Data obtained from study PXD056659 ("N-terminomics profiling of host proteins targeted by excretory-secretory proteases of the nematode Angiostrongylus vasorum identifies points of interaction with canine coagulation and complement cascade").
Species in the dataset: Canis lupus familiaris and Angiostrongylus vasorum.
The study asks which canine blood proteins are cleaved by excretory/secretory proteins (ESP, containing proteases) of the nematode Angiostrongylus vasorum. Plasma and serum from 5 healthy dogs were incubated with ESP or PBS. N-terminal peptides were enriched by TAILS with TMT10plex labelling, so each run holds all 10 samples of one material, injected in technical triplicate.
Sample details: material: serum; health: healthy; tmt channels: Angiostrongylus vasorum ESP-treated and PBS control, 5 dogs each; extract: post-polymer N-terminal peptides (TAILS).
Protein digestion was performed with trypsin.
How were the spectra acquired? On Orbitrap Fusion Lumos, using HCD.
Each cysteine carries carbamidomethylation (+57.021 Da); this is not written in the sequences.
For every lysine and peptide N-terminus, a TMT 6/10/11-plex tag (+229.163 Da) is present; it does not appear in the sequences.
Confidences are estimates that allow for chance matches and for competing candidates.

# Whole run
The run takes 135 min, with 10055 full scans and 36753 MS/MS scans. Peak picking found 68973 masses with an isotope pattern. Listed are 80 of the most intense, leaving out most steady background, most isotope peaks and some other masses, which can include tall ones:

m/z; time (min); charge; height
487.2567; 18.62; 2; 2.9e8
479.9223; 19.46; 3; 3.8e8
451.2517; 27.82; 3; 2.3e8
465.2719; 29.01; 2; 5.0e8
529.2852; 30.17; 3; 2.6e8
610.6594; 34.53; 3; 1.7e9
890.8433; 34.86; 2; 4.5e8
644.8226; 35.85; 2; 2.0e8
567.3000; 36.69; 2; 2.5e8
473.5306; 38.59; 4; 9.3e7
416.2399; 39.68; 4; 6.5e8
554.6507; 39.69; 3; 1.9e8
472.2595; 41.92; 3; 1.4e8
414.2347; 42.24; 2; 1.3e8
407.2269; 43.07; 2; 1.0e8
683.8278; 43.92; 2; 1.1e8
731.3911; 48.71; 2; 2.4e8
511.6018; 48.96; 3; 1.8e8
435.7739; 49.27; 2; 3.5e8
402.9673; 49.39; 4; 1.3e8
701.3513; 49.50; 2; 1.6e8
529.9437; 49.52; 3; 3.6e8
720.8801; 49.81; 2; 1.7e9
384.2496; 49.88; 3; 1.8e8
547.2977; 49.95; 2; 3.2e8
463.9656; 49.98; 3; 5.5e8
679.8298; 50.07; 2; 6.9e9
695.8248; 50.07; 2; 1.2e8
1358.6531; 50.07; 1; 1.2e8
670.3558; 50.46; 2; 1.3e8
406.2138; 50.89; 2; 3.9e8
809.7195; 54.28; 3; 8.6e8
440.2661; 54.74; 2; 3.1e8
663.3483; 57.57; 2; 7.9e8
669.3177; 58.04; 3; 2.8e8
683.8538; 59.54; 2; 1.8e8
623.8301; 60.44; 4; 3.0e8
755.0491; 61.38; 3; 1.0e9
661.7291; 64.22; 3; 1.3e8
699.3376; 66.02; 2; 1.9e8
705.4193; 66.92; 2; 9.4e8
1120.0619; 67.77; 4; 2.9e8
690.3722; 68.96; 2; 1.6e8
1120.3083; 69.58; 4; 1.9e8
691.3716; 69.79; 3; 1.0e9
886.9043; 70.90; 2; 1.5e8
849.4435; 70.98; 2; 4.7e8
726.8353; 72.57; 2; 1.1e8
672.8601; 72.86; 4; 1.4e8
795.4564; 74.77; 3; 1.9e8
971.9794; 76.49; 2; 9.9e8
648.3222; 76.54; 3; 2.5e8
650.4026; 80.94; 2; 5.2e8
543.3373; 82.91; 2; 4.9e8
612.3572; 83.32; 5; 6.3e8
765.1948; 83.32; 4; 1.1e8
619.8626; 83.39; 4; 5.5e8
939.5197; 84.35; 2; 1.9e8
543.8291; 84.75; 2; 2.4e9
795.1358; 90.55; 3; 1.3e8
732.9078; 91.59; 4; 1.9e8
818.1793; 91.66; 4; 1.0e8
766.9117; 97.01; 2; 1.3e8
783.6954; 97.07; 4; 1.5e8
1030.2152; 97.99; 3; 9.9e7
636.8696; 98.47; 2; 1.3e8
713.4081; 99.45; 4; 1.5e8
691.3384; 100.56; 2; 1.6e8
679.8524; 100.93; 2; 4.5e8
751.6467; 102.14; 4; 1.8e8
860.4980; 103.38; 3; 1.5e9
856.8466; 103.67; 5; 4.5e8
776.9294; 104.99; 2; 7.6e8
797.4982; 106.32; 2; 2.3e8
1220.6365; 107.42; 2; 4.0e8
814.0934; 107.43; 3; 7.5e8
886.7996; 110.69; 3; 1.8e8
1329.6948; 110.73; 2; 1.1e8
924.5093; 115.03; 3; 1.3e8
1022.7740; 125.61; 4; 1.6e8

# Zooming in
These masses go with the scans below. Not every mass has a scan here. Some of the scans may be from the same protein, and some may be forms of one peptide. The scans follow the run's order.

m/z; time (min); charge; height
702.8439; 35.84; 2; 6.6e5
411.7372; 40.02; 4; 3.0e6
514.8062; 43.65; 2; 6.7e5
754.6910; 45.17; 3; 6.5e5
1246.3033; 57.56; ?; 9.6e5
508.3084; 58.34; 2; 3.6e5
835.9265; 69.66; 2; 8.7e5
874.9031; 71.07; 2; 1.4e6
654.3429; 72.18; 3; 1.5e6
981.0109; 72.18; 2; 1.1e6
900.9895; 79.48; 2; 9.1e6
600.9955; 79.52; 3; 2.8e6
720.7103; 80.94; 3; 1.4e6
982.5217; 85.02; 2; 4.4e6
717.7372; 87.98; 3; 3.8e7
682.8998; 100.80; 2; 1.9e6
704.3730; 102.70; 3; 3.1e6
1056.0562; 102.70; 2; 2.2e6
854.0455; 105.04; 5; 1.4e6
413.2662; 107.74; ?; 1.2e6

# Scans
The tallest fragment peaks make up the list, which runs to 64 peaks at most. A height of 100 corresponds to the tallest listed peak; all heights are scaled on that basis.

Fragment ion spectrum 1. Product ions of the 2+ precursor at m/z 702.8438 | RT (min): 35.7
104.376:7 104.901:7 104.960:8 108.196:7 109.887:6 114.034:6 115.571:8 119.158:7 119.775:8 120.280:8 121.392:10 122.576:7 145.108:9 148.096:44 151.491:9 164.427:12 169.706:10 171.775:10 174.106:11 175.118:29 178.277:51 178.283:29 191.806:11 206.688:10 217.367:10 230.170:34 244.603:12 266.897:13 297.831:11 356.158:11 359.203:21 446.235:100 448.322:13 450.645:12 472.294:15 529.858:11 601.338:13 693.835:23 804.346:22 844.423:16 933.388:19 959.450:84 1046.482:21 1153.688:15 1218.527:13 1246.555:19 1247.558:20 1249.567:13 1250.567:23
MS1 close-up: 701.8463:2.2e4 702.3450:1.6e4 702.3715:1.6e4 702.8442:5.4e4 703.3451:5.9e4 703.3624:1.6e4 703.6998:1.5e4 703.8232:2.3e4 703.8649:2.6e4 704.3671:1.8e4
Possible peptides:
#1 LEEGGEDSPSR (99%)
Annotated peaks:
y1: 175.118
whole tag: 230.170
y3: 359.203
y4: 446.235
b2: 472.294
b3: 601.338
parent-H2O++: 693.835
y8: 804.346
b6: 844.423
y9: 933.388
b7: 959.450
b8: 1046.482

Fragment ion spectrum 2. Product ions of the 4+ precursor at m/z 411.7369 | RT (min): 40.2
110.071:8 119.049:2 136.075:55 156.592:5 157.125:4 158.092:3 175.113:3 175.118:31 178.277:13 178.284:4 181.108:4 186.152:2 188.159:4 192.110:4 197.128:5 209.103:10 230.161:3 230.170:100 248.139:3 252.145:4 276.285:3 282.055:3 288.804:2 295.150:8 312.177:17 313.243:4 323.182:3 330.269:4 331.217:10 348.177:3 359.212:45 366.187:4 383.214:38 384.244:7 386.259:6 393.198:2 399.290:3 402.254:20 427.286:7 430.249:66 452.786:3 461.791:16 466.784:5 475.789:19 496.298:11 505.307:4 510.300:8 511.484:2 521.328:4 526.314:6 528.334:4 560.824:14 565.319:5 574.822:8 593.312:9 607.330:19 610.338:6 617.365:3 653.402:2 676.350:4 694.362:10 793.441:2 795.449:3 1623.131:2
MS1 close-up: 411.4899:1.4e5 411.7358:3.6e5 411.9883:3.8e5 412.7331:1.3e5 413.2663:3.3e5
Possible peptides:
#1 EAYKS[Dehydrated]EIAHR (75%)
#2 EAYKSE[Dehydrated]IAHR (10%)
Same sequence; the site is what is uncertain.
Annotated peaks, taking the likeliest candidate:
immonium H: 110.071
immonium Y: 136.075
y2++: 156.592
y1-NH3: 158.092
y1: 175.118
internal AH-CO: 181.108
y3++: 192.110
internal AH: 209.103
whole tag: 230.170
y2-NH3: 295.150
y2: 312.177
a1: 331.217
b1: 359.212
y3-NH3: 366.187
y3: 383.214
internal KS[Dehydrated]-CO: 399.290
a2: 402.254
internal KS[Dehydrated]: 427.286
b2: 430.249
b4-H2O++: 466.784
b4++: 475.789
y4: 496.298
b5++: 510.300
internal YK: 521.328
y7++: 526.314
a3: 565.319
b6++: 574.822
b3: 593.312
y5-H2O: 607.330
y6-H2O: 676.350
y6: 694.362

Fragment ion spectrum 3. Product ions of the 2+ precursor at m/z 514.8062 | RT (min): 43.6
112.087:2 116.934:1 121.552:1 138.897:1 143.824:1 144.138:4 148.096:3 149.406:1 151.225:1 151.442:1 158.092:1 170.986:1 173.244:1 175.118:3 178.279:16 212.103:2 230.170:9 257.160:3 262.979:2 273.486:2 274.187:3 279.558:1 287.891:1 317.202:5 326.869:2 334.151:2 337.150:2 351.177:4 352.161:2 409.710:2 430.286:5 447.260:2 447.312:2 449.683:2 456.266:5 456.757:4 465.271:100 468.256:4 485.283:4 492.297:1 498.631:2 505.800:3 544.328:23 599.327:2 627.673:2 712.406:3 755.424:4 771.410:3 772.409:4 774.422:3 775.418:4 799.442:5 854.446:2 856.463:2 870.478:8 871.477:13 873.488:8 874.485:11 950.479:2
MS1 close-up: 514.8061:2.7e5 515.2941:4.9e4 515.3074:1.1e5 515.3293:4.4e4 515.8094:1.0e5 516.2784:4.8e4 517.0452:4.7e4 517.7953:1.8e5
Possible peptides:
#1 SLNPNRV (95%)
Annotated peaks:
immonium R-NH3: 112.087
whole tag: 230.170
y2-NH3: 257.160
y2: 274.187
b1: 317.202
b2: 430.286
b6-H2O++: 447.260
b6++: 456.266
y4-NH3: 468.256
y4: 485.283
parent-H2O++: 505.800
b3: 544.328
y5: 599.327
y6: 712.406
b5: 755.424

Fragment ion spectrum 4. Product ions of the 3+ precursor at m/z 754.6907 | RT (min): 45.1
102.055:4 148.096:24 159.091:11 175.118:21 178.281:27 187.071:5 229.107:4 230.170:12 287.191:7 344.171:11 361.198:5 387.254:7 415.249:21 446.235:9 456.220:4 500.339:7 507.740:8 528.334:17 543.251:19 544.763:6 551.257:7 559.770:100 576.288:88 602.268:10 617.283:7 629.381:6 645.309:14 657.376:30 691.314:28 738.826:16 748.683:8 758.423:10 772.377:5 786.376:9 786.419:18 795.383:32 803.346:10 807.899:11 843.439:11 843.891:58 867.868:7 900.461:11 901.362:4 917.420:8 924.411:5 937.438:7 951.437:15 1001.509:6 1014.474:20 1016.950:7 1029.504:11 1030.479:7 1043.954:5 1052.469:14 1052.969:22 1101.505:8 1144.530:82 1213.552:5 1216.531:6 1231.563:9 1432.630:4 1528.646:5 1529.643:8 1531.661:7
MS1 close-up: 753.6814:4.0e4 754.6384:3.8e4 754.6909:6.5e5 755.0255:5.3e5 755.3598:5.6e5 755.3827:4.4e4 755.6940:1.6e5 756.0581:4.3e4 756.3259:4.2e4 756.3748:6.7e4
Possible peptides:
#1 GQLEEGGEDSPSRDSQWR (99%)
Annotated peaks:
immonium E: 102.055
immonium W: 159.091
y1: 175.118
internal EG: 187.071
whole tag: 230.170
b1: 287.191
y2-NH3: 344.171
y2: 361.198
a2: 387.254
b2: 415.249
internal PSRD: 456.220
a3: 500.339
y8-NH3++: 507.740
b3: 528.334
internal PSRDS: 543.251
y9-NH3++: 551.257
y9++: 559.770
y4: 576.288
y10++: 617.283
a4: 629.381
b4: 657.376
y5: 691.314
y13++: 738.826
parent-H2O+++: 748.683
a5: 758.423
b13++: 786.376
b5: 786.419
y14++: 803.346
b6: 843.439
b14++: 843.891
y15++: 867.868
b7: 900.461
y7-NH3: 917.420
y16++: 924.411
b16++: 951.437
a8: 1001.509
y8-NH3: 1014.474
b8: 1029.504
y9-NH3: 1101.505
b9: 1144.530
b10-H2O: 1213.552
y10-NH3: 1216.531
b10: 1231.563

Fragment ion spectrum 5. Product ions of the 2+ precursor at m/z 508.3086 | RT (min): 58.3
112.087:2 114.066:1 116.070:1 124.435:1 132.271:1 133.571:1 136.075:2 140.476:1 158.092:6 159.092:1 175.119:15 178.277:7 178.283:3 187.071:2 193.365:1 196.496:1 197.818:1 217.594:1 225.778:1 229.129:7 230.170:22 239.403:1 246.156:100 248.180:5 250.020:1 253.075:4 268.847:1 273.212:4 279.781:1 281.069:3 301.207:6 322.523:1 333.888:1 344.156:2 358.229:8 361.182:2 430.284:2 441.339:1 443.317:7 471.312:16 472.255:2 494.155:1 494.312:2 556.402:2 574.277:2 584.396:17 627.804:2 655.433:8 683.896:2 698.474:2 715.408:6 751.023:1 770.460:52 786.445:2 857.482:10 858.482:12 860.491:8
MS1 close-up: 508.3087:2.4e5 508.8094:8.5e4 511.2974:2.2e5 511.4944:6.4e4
Possible peptides:
#1 AGLLADAR (99%)
Annotated peaks:
immonium R-NH3: 112.087
y1-NH3: 158.092
y1: 175.119
internal AD: 187.071
y2-NH3: 229.129
whole tag: 230.170
y2: 246.156
a1: 273.212
b1: 301.207
y3-NH3: 344.156
b2: 358.229
y3: 361.182
a3: 443.317
b3: 471.312
a4: 556.402
b4: 584.396
b5: 655.433
y7: 715.408
b6: 770.460

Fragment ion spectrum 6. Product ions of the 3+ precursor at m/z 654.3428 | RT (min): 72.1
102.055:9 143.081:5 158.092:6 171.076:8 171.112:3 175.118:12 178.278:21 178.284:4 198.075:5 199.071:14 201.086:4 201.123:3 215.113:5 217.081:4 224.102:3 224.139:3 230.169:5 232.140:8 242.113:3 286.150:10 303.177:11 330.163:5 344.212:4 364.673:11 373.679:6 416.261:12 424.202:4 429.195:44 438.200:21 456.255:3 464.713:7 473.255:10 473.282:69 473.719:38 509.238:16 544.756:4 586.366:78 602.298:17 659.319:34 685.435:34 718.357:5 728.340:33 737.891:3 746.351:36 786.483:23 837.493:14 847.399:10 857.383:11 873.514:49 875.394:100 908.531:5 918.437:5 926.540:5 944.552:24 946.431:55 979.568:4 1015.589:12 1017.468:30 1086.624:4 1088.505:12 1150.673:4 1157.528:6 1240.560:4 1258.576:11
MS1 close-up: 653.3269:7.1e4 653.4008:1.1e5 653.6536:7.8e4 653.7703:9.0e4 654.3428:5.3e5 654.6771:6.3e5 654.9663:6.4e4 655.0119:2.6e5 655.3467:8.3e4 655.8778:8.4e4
Possible peptides:
#1 NEEGSEAAASTVIGIAGR (99%)
Annotated peaks:
immonium E: 102.055
internal AA: 143.081
y1-NH3: 158.092
internal IG: 171.112
y1: 175.118
internal SE-H2O: 199.071
internal EA: 201.086
internal TV: 201.123
y2-NH3: 215.113
internal SE: 217.081
whole tag: 230.169
y2: 232.140
y3-NH3: 286.150
y3: 303.177
b1: 344.212
y4: 416.261
y5-NH3: 456.255
b2: 473.255
y5: 473.282
y6: 586.366
b3: 602.298
b4: 659.319
y7: 685.435
a5: 718.357
b5-H2O: 728.340
b5: 746.351
y8: 786.483
a6: 847.399
b6-H2O: 857.383
y9: 873.514
b6: 875.394
a7: 918.437
y10-H2O: 926.540
y10: 944.552
b7: 946.431
y11: 1015.589
b8: 1017.468
y12: 1086.624
b9: 1088.505
b10-H2O: 1157.528
b11-H2O: 1258.576

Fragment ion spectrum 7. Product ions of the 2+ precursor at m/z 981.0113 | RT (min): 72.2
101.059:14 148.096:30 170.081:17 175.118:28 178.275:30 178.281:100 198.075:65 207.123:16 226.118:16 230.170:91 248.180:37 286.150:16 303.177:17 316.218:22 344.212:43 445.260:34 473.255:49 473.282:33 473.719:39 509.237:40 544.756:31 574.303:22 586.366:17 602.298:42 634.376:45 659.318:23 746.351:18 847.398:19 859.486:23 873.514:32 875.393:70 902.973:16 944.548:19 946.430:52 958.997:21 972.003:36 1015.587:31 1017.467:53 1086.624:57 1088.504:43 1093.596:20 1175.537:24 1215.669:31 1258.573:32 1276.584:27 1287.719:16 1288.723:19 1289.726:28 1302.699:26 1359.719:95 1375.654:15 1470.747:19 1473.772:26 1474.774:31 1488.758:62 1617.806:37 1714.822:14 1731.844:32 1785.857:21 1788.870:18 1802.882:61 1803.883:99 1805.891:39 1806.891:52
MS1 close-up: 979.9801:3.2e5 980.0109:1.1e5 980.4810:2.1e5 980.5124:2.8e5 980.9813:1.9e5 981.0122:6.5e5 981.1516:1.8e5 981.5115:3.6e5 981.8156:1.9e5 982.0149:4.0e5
Same neutral mass as scan 6, in a different charge state and at about the same time. Shared peaks include that scan's y1, y3, y5, y6, y9, y10, y11 and y12.
Possible peptides:
#1 NEEGSEAAASTVIGIAGR (99%)
Annotated peaks:
y1: 175.118
whole tag: 230.170
y3-NH3: 286.150
y3: 303.177
a1: 316.218
b1: 344.212
a2: 445.260
b2: 473.255
y5: 473.282
a3: 574.303
y6: 586.366
b3: 602.298
b4: 659.318
b5: 746.351
a6: 847.398
y9: 873.514
b6: 875.393
y10: 944.548
b7: 946.430
parent-H2O++: 972.003
y11: 1015.587
b8: 1017.467
y12: 1086.624
b9: 1088.504
b10: 1175.537
y13: 1215.669
b11-H2O: 1258.573
b11: 1276.584
y14: 1302.699
y15: 1359.719
b12: 1375.654
y17: 1617.806

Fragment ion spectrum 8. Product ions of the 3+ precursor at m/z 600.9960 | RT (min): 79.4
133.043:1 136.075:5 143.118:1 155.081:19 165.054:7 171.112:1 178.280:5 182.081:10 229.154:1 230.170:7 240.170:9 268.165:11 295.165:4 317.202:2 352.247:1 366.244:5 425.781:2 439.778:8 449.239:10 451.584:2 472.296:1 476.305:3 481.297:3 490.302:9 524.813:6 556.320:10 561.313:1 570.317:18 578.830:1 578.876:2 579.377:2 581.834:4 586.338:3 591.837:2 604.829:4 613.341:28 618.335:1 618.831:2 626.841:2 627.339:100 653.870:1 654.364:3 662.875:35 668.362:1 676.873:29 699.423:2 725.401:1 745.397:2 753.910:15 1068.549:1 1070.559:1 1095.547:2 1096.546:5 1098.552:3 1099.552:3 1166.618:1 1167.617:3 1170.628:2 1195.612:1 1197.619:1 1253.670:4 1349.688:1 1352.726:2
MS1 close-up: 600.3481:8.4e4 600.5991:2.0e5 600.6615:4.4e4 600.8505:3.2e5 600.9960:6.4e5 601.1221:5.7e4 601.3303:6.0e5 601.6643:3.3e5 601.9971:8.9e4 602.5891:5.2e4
Possible peptides:
#1 SGKFTCNVPGIY (99%)
Annotated peaks:
immonium C(cam): 133.043
immonium Y: 136.075
internal GI-CO: 143.118
internal PG: 155.081
internal GI: 171.112
y1: 182.081
whole tag: 230.170
internal PGI: 268.165
y2: 295.165
b1: 317.202
b3++: 366.244
b4++: 439.778
y4: 449.239
b5-H2O++: 481.297
b5++: 490.302
b6-H2O++: 561.313
b6++: 570.317
b7-H2O++: 618.335
b7-NH3++: 618.831
b7++: 627.339
b8-NH3++: 668.362
b8++: 676.873
b9++: 725.401
b10-NH3++: 745.397
b10++: 753.910
b7: 1253.670

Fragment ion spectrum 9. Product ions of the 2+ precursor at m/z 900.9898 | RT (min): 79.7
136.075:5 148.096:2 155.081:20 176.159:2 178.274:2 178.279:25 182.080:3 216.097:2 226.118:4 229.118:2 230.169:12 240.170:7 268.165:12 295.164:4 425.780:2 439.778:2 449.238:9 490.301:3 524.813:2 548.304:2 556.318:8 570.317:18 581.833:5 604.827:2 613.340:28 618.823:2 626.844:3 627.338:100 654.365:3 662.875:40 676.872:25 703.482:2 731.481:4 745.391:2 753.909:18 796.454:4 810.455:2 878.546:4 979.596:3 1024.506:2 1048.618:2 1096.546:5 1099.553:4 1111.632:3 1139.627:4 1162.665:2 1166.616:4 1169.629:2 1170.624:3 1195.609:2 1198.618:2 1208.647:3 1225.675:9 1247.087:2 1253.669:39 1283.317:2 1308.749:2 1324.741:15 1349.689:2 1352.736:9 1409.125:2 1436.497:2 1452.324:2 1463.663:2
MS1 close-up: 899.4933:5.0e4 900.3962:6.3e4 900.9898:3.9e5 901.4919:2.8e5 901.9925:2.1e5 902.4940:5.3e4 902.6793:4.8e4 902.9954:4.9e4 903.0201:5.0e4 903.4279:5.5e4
Same neutral mass as scan 8, in a different charge state and at about the same time. Recurring here: scan 8's b6++, b7, b7++, b8++, b10++, y1, y2 and y4.
Possible peptides:
#1 SGKFTCNVPGIY (99%)
Annotated peaks:
immonium Y: 136.075
internal PG: 155.081
y1: 182.080
whole tag: 230.169
internal PGI: 268.165
y2: 295.164
y4: 449.238
y5: 548.304
b6++: 570.317
b7-NH3++: 618.823
b7++: 627.338
b8++: 676.872
a3: 703.482
b3: 731.481
b10-NH3++: 745.391
b10++: 753.909
b11++: 810.455
b4: 878.546
b5: 979.596
a6: 1111.632
b6: 1139.627
a7: 1225.675
b7: 1253.669
a8: 1324.741
b8: 1352.736

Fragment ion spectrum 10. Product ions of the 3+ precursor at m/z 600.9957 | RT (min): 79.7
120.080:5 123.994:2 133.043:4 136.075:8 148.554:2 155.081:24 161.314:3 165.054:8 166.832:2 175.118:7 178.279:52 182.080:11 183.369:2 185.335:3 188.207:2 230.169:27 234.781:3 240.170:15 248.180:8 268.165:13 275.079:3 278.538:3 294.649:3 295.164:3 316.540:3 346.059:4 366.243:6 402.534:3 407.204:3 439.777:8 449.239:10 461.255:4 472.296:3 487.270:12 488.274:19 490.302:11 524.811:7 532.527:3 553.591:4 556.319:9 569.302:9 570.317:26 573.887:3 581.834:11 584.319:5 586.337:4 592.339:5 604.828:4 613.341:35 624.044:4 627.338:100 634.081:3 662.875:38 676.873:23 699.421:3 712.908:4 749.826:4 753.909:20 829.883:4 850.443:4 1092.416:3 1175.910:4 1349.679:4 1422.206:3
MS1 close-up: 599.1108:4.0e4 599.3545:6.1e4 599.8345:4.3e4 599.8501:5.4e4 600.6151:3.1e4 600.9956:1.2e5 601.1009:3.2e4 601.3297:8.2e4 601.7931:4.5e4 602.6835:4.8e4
Same neutral mass as scan 9, in a different charge state and at about the same time. Recurring here: that scan's b6++, b7++, b8++, b10++, y1, y2 and y4.
Possible peptides:
#1 SGKFTCNVPGIY (99%)
Annotated peaks:
immonium F: 120.080
immonium C(cam): 133.043
immonium Y: 136.075
y1: 182.080
whole tag: 230.169
internal PGI: 268.165
y2: 295.164
b3++: 366.243
b4++: 439.777
y4: 449.239
b5++: 490.302
b6++: 570.317
b7++: 627.338
b8++: 676.873
b10++: 753.909

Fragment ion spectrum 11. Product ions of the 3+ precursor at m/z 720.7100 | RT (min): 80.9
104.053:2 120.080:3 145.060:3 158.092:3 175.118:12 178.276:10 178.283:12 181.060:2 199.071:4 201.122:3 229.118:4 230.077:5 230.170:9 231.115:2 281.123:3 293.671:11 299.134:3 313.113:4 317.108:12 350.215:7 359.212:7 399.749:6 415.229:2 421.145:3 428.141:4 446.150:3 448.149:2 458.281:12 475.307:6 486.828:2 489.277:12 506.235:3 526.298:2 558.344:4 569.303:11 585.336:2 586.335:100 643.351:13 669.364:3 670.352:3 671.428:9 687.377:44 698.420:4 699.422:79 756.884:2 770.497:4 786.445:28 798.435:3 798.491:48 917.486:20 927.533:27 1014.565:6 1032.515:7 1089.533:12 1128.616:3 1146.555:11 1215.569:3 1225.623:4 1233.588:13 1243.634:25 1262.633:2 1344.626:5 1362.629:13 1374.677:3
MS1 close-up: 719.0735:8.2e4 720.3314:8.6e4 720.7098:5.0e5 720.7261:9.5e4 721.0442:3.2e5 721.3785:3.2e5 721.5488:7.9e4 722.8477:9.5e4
Possible peptides:
#1 EVQMVESGGDLVTPGGSLR (75%)
Annotated peaks:
immonium M: 104.053
internal SG: 145.060
y1-NH3: 158.092
y1: 175.118
internal VT: 201.122
internal VE: 229.118
internal GGD: 230.077
whole tag: 230.170
internal MV: 231.115
y6++: 293.671
internal PGGS: 299.134
internal SGGD: 317.108
b1: 359.212
y4-NH3: 415.229
b2: 458.281
y5: 489.277
a3: 558.344
b3-NH3: 569.303
b3: 586.335
y7-H2O: 669.364
y7-NH3: 670.352
y7: 687.377
y8: 786.445
b5-H2O: 798.435
y10: 1014.565
b7: 1032.515
b8: 1089.533
y12: 1128.616
b9: 1146.555
b11: 1374.677

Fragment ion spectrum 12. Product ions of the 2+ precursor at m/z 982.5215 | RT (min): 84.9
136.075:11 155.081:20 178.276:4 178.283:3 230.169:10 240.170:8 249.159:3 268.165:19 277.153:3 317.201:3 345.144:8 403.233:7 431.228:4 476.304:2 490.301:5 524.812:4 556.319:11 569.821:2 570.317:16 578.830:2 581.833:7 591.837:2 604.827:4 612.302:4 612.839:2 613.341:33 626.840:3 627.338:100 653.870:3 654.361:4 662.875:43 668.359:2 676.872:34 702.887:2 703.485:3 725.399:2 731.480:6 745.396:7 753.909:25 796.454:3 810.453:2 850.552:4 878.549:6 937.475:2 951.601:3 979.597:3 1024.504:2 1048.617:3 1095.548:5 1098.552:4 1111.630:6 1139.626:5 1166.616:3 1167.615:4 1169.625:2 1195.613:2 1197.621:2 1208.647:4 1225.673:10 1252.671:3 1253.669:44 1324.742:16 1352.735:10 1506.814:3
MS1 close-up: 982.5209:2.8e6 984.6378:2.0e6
Relative to scan 8, this peptide measures about 163.06 Da heavier. The peaks in common include scan 8's b1, b6++, b7, b7++, b8++, b9++ and b10++. Shifted by that mass: that scan's y1 to 345.144 (y2 here), y4 to 612.302 (y5 here).
Possible peptides:
#1 SGKFTCNVPGIYY (99%)
Annotated peaks:
immonium Y: 136.075
internal PG: 155.081
whole tag: 230.169
internal IY-CO: 249.159
internal PGI: 268.165
internal IY: 277.153
b1: 317.201
y2: 345.144
internal PGIY: 431.228
b6++: 570.317
y5: 612.302
b7++: 627.338
b8-NH3++: 668.359
b8++: 676.872
a3: 703.485
b9++: 725.399
b3: 731.480
b10-NH3++: 745.396
b10++: 753.909
b11++: 810.453
a4: 850.552
b4: 878.549
a5: 951.601
b5: 979.597
a6: 1111.630
b6: 1139.626
a7: 1225.673
b7: 1253.669
a8: 1324.742
b8: 1352.735
b10: 1506.814

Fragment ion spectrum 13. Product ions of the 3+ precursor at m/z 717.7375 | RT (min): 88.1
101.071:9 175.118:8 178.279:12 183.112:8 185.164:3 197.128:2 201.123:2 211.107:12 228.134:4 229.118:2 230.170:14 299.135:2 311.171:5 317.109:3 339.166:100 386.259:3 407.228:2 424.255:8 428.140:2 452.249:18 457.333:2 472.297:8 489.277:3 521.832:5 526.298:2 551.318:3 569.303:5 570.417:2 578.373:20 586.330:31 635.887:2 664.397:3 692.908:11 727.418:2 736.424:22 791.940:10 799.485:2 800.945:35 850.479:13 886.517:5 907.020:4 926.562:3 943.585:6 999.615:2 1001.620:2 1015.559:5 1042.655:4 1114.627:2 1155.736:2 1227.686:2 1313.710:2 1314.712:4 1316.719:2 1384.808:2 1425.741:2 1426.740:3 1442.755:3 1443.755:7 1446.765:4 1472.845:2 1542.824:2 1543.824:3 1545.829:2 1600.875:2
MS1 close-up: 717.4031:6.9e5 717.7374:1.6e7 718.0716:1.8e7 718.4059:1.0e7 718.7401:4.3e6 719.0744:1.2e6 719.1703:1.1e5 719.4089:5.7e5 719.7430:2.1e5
Possible peptides: unknown

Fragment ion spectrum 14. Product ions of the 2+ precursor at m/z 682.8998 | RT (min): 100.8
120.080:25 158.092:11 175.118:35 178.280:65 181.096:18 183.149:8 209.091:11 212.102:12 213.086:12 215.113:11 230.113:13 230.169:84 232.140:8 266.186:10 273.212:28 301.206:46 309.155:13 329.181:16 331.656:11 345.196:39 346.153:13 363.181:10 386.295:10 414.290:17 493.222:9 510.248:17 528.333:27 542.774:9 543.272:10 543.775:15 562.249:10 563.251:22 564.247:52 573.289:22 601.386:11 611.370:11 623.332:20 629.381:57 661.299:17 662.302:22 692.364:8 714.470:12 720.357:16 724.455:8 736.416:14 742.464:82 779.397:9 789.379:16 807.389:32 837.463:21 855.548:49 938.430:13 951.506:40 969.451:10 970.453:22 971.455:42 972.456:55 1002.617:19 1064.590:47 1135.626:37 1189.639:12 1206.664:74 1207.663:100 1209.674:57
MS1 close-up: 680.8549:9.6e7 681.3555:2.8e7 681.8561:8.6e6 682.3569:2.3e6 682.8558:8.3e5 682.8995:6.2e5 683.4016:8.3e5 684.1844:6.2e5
Possible peptides:
#1 ALNTIIFMGR (99%)
Annotated peaks:
immonium F: 120.080
y1-NH3: 158.092
y1: 175.118
y2-NH3: 215.113
whole tag: 230.169
y2: 232.140
a1: 273.212
b1: 301.206
internal LNT: 329.181
y3-NH3: 346.153
y3: 363.181
a2: 386.295
b2: 414.290
y4-NH3: 493.222
y4: 510.248
b3: 528.333
a4: 601.386
b4-H2O: 611.370
y5: 623.332
b4: 629.381
a5: 714.470
b5-H2O: 724.455
y6: 736.416
b5: 742.464
y7: 837.463
b6: 855.548
y8: 951.506
b7: 1002.617
y9: 1064.590

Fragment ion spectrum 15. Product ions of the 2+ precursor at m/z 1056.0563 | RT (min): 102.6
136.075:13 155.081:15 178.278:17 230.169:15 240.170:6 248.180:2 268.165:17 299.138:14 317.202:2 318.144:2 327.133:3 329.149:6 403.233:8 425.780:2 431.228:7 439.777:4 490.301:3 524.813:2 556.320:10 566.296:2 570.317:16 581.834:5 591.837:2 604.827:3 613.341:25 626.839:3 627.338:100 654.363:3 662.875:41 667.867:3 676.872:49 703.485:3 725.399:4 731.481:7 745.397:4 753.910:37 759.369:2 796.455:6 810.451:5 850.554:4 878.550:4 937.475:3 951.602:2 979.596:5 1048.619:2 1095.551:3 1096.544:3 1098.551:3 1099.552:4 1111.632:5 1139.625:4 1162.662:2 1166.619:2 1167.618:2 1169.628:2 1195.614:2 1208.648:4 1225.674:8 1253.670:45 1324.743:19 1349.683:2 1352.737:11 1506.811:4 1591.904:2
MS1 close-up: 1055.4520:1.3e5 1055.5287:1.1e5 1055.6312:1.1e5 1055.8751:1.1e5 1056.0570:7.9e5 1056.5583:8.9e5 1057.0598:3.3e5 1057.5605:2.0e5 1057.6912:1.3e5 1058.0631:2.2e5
Relative to scan 12, the neutral mass is about 147.07 Da heavier. The peaks in common include that scan's b7, b7++, b8, b8++, b9++, b10, b10++ and b11++. Moved by the same mass: that scan's y5 to 759.369 (y6 here).
Possible peptides:
#1 SGKFTCNVPGIYYF (99%)
Annotated peaks:
immonium Y: 136.075
internal PG: 155.081
whole tag: 230.169
internal PGI: 268.165
internal YY-CO: 299.138
b1: 317.202
internal YY: 327.133
y2: 329.149
internal PGIY: 431.228
b7++: 627.338
b8-H2O++: 667.867
b8++: 676.872
a3: 703.485
b9++: 725.399
b3: 731.481
b10-NH3++: 745.397
b10++: 753.910
y6: 759.369
b11++: 810.451
a4: 850.554
b4: 878.550
a5: 951.602
b5: 979.596
a6: 1111.632
b6: 1139.625
a7: 1225.674
b7: 1253.670
a8: 1324.743
b8: 1352.737
b10: 1506.811

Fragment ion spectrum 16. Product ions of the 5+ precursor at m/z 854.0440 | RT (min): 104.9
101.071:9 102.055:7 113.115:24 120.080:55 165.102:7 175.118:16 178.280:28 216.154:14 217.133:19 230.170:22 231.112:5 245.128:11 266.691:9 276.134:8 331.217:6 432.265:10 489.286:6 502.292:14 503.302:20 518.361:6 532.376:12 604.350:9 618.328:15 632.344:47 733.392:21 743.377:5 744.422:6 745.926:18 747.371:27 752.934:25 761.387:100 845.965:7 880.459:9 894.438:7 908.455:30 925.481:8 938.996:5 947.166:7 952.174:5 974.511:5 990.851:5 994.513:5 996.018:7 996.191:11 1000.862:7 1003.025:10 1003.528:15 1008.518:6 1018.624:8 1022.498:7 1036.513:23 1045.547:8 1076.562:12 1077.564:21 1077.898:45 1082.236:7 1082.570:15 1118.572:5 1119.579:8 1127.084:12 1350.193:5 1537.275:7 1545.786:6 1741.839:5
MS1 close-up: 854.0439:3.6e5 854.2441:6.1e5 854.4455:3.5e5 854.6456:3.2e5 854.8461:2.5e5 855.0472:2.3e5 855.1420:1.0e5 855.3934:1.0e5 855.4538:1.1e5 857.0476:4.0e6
Possible peptides:
#1 TTAEEFQPFFNDKTFGAGEADCGLRPLFEKR (75%)
Annotated peaks:
immonium Q: 101.071
immonium E: 102.055
immonium F: 120.080
y1: 175.118
internal PF-CO: 217.133
whole tag: 230.170
internal PF: 245.128
y2++: 266.691
internal FQ: 276.134
b1: 331.217
b2: 432.265
y10+++: 502.292
b3: 503.302
y2: 532.376
a4: 604.350
b4: 632.344
a5: 733.392
b5-H2O: 743.377
y10-NH3++: 744.422
y10++: 752.934
b5: 761.387
y12++: 845.965
a6: 880.459
b6: 908.455
y14++: 938.996
y21+++: 947.166
y15++: 974.511
y16-NH3++: 994.513
y22+++: 996.191
y16++: 1003.025
y16++ isotope: 1003.528
a7: 1008.518
y6: 1018.624
b7: 1036.513
y17++: 1076.562
y24+++: 1077.564
y24+++ isotope: 1077.898
y18-NH3++: 1118.572
y18++: 1127.084

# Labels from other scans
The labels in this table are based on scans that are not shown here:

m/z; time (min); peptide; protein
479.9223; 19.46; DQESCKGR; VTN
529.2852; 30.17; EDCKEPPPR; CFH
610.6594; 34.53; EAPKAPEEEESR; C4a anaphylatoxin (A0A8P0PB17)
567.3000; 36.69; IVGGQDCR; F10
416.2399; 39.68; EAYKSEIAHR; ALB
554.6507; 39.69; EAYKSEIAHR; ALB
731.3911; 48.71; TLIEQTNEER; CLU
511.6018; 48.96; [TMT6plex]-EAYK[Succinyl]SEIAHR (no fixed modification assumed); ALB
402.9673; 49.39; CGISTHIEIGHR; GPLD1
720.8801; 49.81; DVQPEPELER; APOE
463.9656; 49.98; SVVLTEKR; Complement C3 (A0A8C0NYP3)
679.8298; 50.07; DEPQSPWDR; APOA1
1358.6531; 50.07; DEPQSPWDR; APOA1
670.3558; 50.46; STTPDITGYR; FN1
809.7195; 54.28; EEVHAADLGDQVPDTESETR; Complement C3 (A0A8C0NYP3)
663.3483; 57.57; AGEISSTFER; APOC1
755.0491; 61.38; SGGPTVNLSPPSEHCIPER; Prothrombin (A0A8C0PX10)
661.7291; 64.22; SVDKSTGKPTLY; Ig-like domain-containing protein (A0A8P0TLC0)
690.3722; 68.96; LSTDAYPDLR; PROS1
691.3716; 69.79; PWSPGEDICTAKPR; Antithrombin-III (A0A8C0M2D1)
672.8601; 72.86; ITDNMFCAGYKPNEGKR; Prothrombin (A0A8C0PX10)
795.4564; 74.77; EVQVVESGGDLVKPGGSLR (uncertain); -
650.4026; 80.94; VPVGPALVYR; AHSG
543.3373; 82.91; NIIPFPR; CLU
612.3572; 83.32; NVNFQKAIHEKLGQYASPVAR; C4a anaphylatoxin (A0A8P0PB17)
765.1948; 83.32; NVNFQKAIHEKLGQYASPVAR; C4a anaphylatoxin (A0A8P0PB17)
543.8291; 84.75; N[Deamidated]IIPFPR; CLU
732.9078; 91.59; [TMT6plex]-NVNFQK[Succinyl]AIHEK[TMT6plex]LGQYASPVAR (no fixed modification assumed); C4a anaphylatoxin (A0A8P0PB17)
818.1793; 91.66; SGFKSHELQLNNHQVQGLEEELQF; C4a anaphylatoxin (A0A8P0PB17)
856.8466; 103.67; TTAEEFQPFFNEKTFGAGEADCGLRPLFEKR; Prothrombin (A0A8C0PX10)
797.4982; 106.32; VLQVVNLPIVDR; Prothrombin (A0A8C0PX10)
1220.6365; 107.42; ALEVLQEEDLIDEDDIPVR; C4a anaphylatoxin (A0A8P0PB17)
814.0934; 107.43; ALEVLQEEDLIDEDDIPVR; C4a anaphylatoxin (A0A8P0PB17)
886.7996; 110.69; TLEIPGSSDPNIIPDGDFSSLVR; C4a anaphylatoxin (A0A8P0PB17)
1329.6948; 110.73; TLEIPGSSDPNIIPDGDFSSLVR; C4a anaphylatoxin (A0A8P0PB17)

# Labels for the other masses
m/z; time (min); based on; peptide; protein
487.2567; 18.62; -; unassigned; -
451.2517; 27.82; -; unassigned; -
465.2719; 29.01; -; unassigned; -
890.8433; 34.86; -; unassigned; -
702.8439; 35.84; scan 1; LEEGGEDSPSR; SERPIND1
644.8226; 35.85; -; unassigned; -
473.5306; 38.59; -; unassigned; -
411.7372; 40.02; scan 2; EAYKS[Dehydrated]EIAHR (site uncertain); ALB
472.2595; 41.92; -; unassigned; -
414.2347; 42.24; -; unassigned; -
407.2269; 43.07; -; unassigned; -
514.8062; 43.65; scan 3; SLNPNRV; Antithrombin-III (A0A8C0M2D1)
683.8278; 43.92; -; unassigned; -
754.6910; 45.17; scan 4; GQLEEGGEDSPSRDSQWR; SERPIND1
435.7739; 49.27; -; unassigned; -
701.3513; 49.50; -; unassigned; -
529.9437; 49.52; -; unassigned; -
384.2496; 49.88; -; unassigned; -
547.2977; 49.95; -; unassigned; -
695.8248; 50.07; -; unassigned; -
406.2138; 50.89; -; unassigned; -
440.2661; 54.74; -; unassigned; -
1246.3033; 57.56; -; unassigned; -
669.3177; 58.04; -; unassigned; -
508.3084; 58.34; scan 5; AGLLADAR; PSMA3
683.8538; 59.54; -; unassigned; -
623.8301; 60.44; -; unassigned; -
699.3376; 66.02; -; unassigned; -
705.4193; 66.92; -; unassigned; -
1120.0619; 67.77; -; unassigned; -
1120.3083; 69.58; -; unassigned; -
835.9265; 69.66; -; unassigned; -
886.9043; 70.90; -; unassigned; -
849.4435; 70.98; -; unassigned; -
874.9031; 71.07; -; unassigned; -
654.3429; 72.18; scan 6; NEEGSEAAASTVIGIAGR; Antithrombin-III (A0A8C0M2D1)
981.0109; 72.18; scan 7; NEEGSEAAASTVIGIAGR; Antithrombin-III (A0A8C0M2D1)
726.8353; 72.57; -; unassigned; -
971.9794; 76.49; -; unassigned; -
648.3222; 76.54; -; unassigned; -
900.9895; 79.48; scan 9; SGKFTCNVPGIY; C1QB
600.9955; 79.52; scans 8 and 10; SGKFTCNVPGIY; C1QB
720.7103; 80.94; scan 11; EVQMVESGGDLVTPGGSLR (uncertain); -
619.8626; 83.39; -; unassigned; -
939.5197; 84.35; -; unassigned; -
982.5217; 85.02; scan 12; SGKFTCNVPGIYY; C1QB
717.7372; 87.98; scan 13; unassigned; -
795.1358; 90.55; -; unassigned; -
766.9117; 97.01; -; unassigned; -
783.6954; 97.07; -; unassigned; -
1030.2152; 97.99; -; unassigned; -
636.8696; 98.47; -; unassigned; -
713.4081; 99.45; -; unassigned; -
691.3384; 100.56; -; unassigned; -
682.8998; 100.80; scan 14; ALNTIIFMGR; Antithrombin-III (A0A8C0M2D1)
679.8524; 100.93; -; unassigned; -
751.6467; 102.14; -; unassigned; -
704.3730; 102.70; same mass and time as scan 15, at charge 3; SGKFTCNVPGIYYF; C1QB
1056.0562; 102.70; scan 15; SGKFTCNVPGIYYF; C1QB
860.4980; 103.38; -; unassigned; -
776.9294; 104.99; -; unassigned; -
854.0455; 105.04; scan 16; TTAEEFQPFFNDKTFGAGEADCGLRPLFEKR (uncertain); -
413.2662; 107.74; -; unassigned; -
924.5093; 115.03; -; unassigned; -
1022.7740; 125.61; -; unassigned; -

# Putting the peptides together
- Scans 1 and 4: 2 peptides of Serpin family D member 1 (SERPIND1, A0A8I3PPY1, Canis lupus). These scans cover residues 75-92 of its 546 residues.
- Scans 3, 6, 7 and 14: 3 peptides of Antithrombin-III (A0A8C0M2D1, Canis lupus). These scans cover residues 1565-1589 and 1605-1614 of its 1621 residues.
- Scans 8, 9, 10, 12 and 15: 3 peptides of Adiponectin A (C1QB, J9P1G2, Canis lupus). These scans cover residues 154-167 of its 250 residues.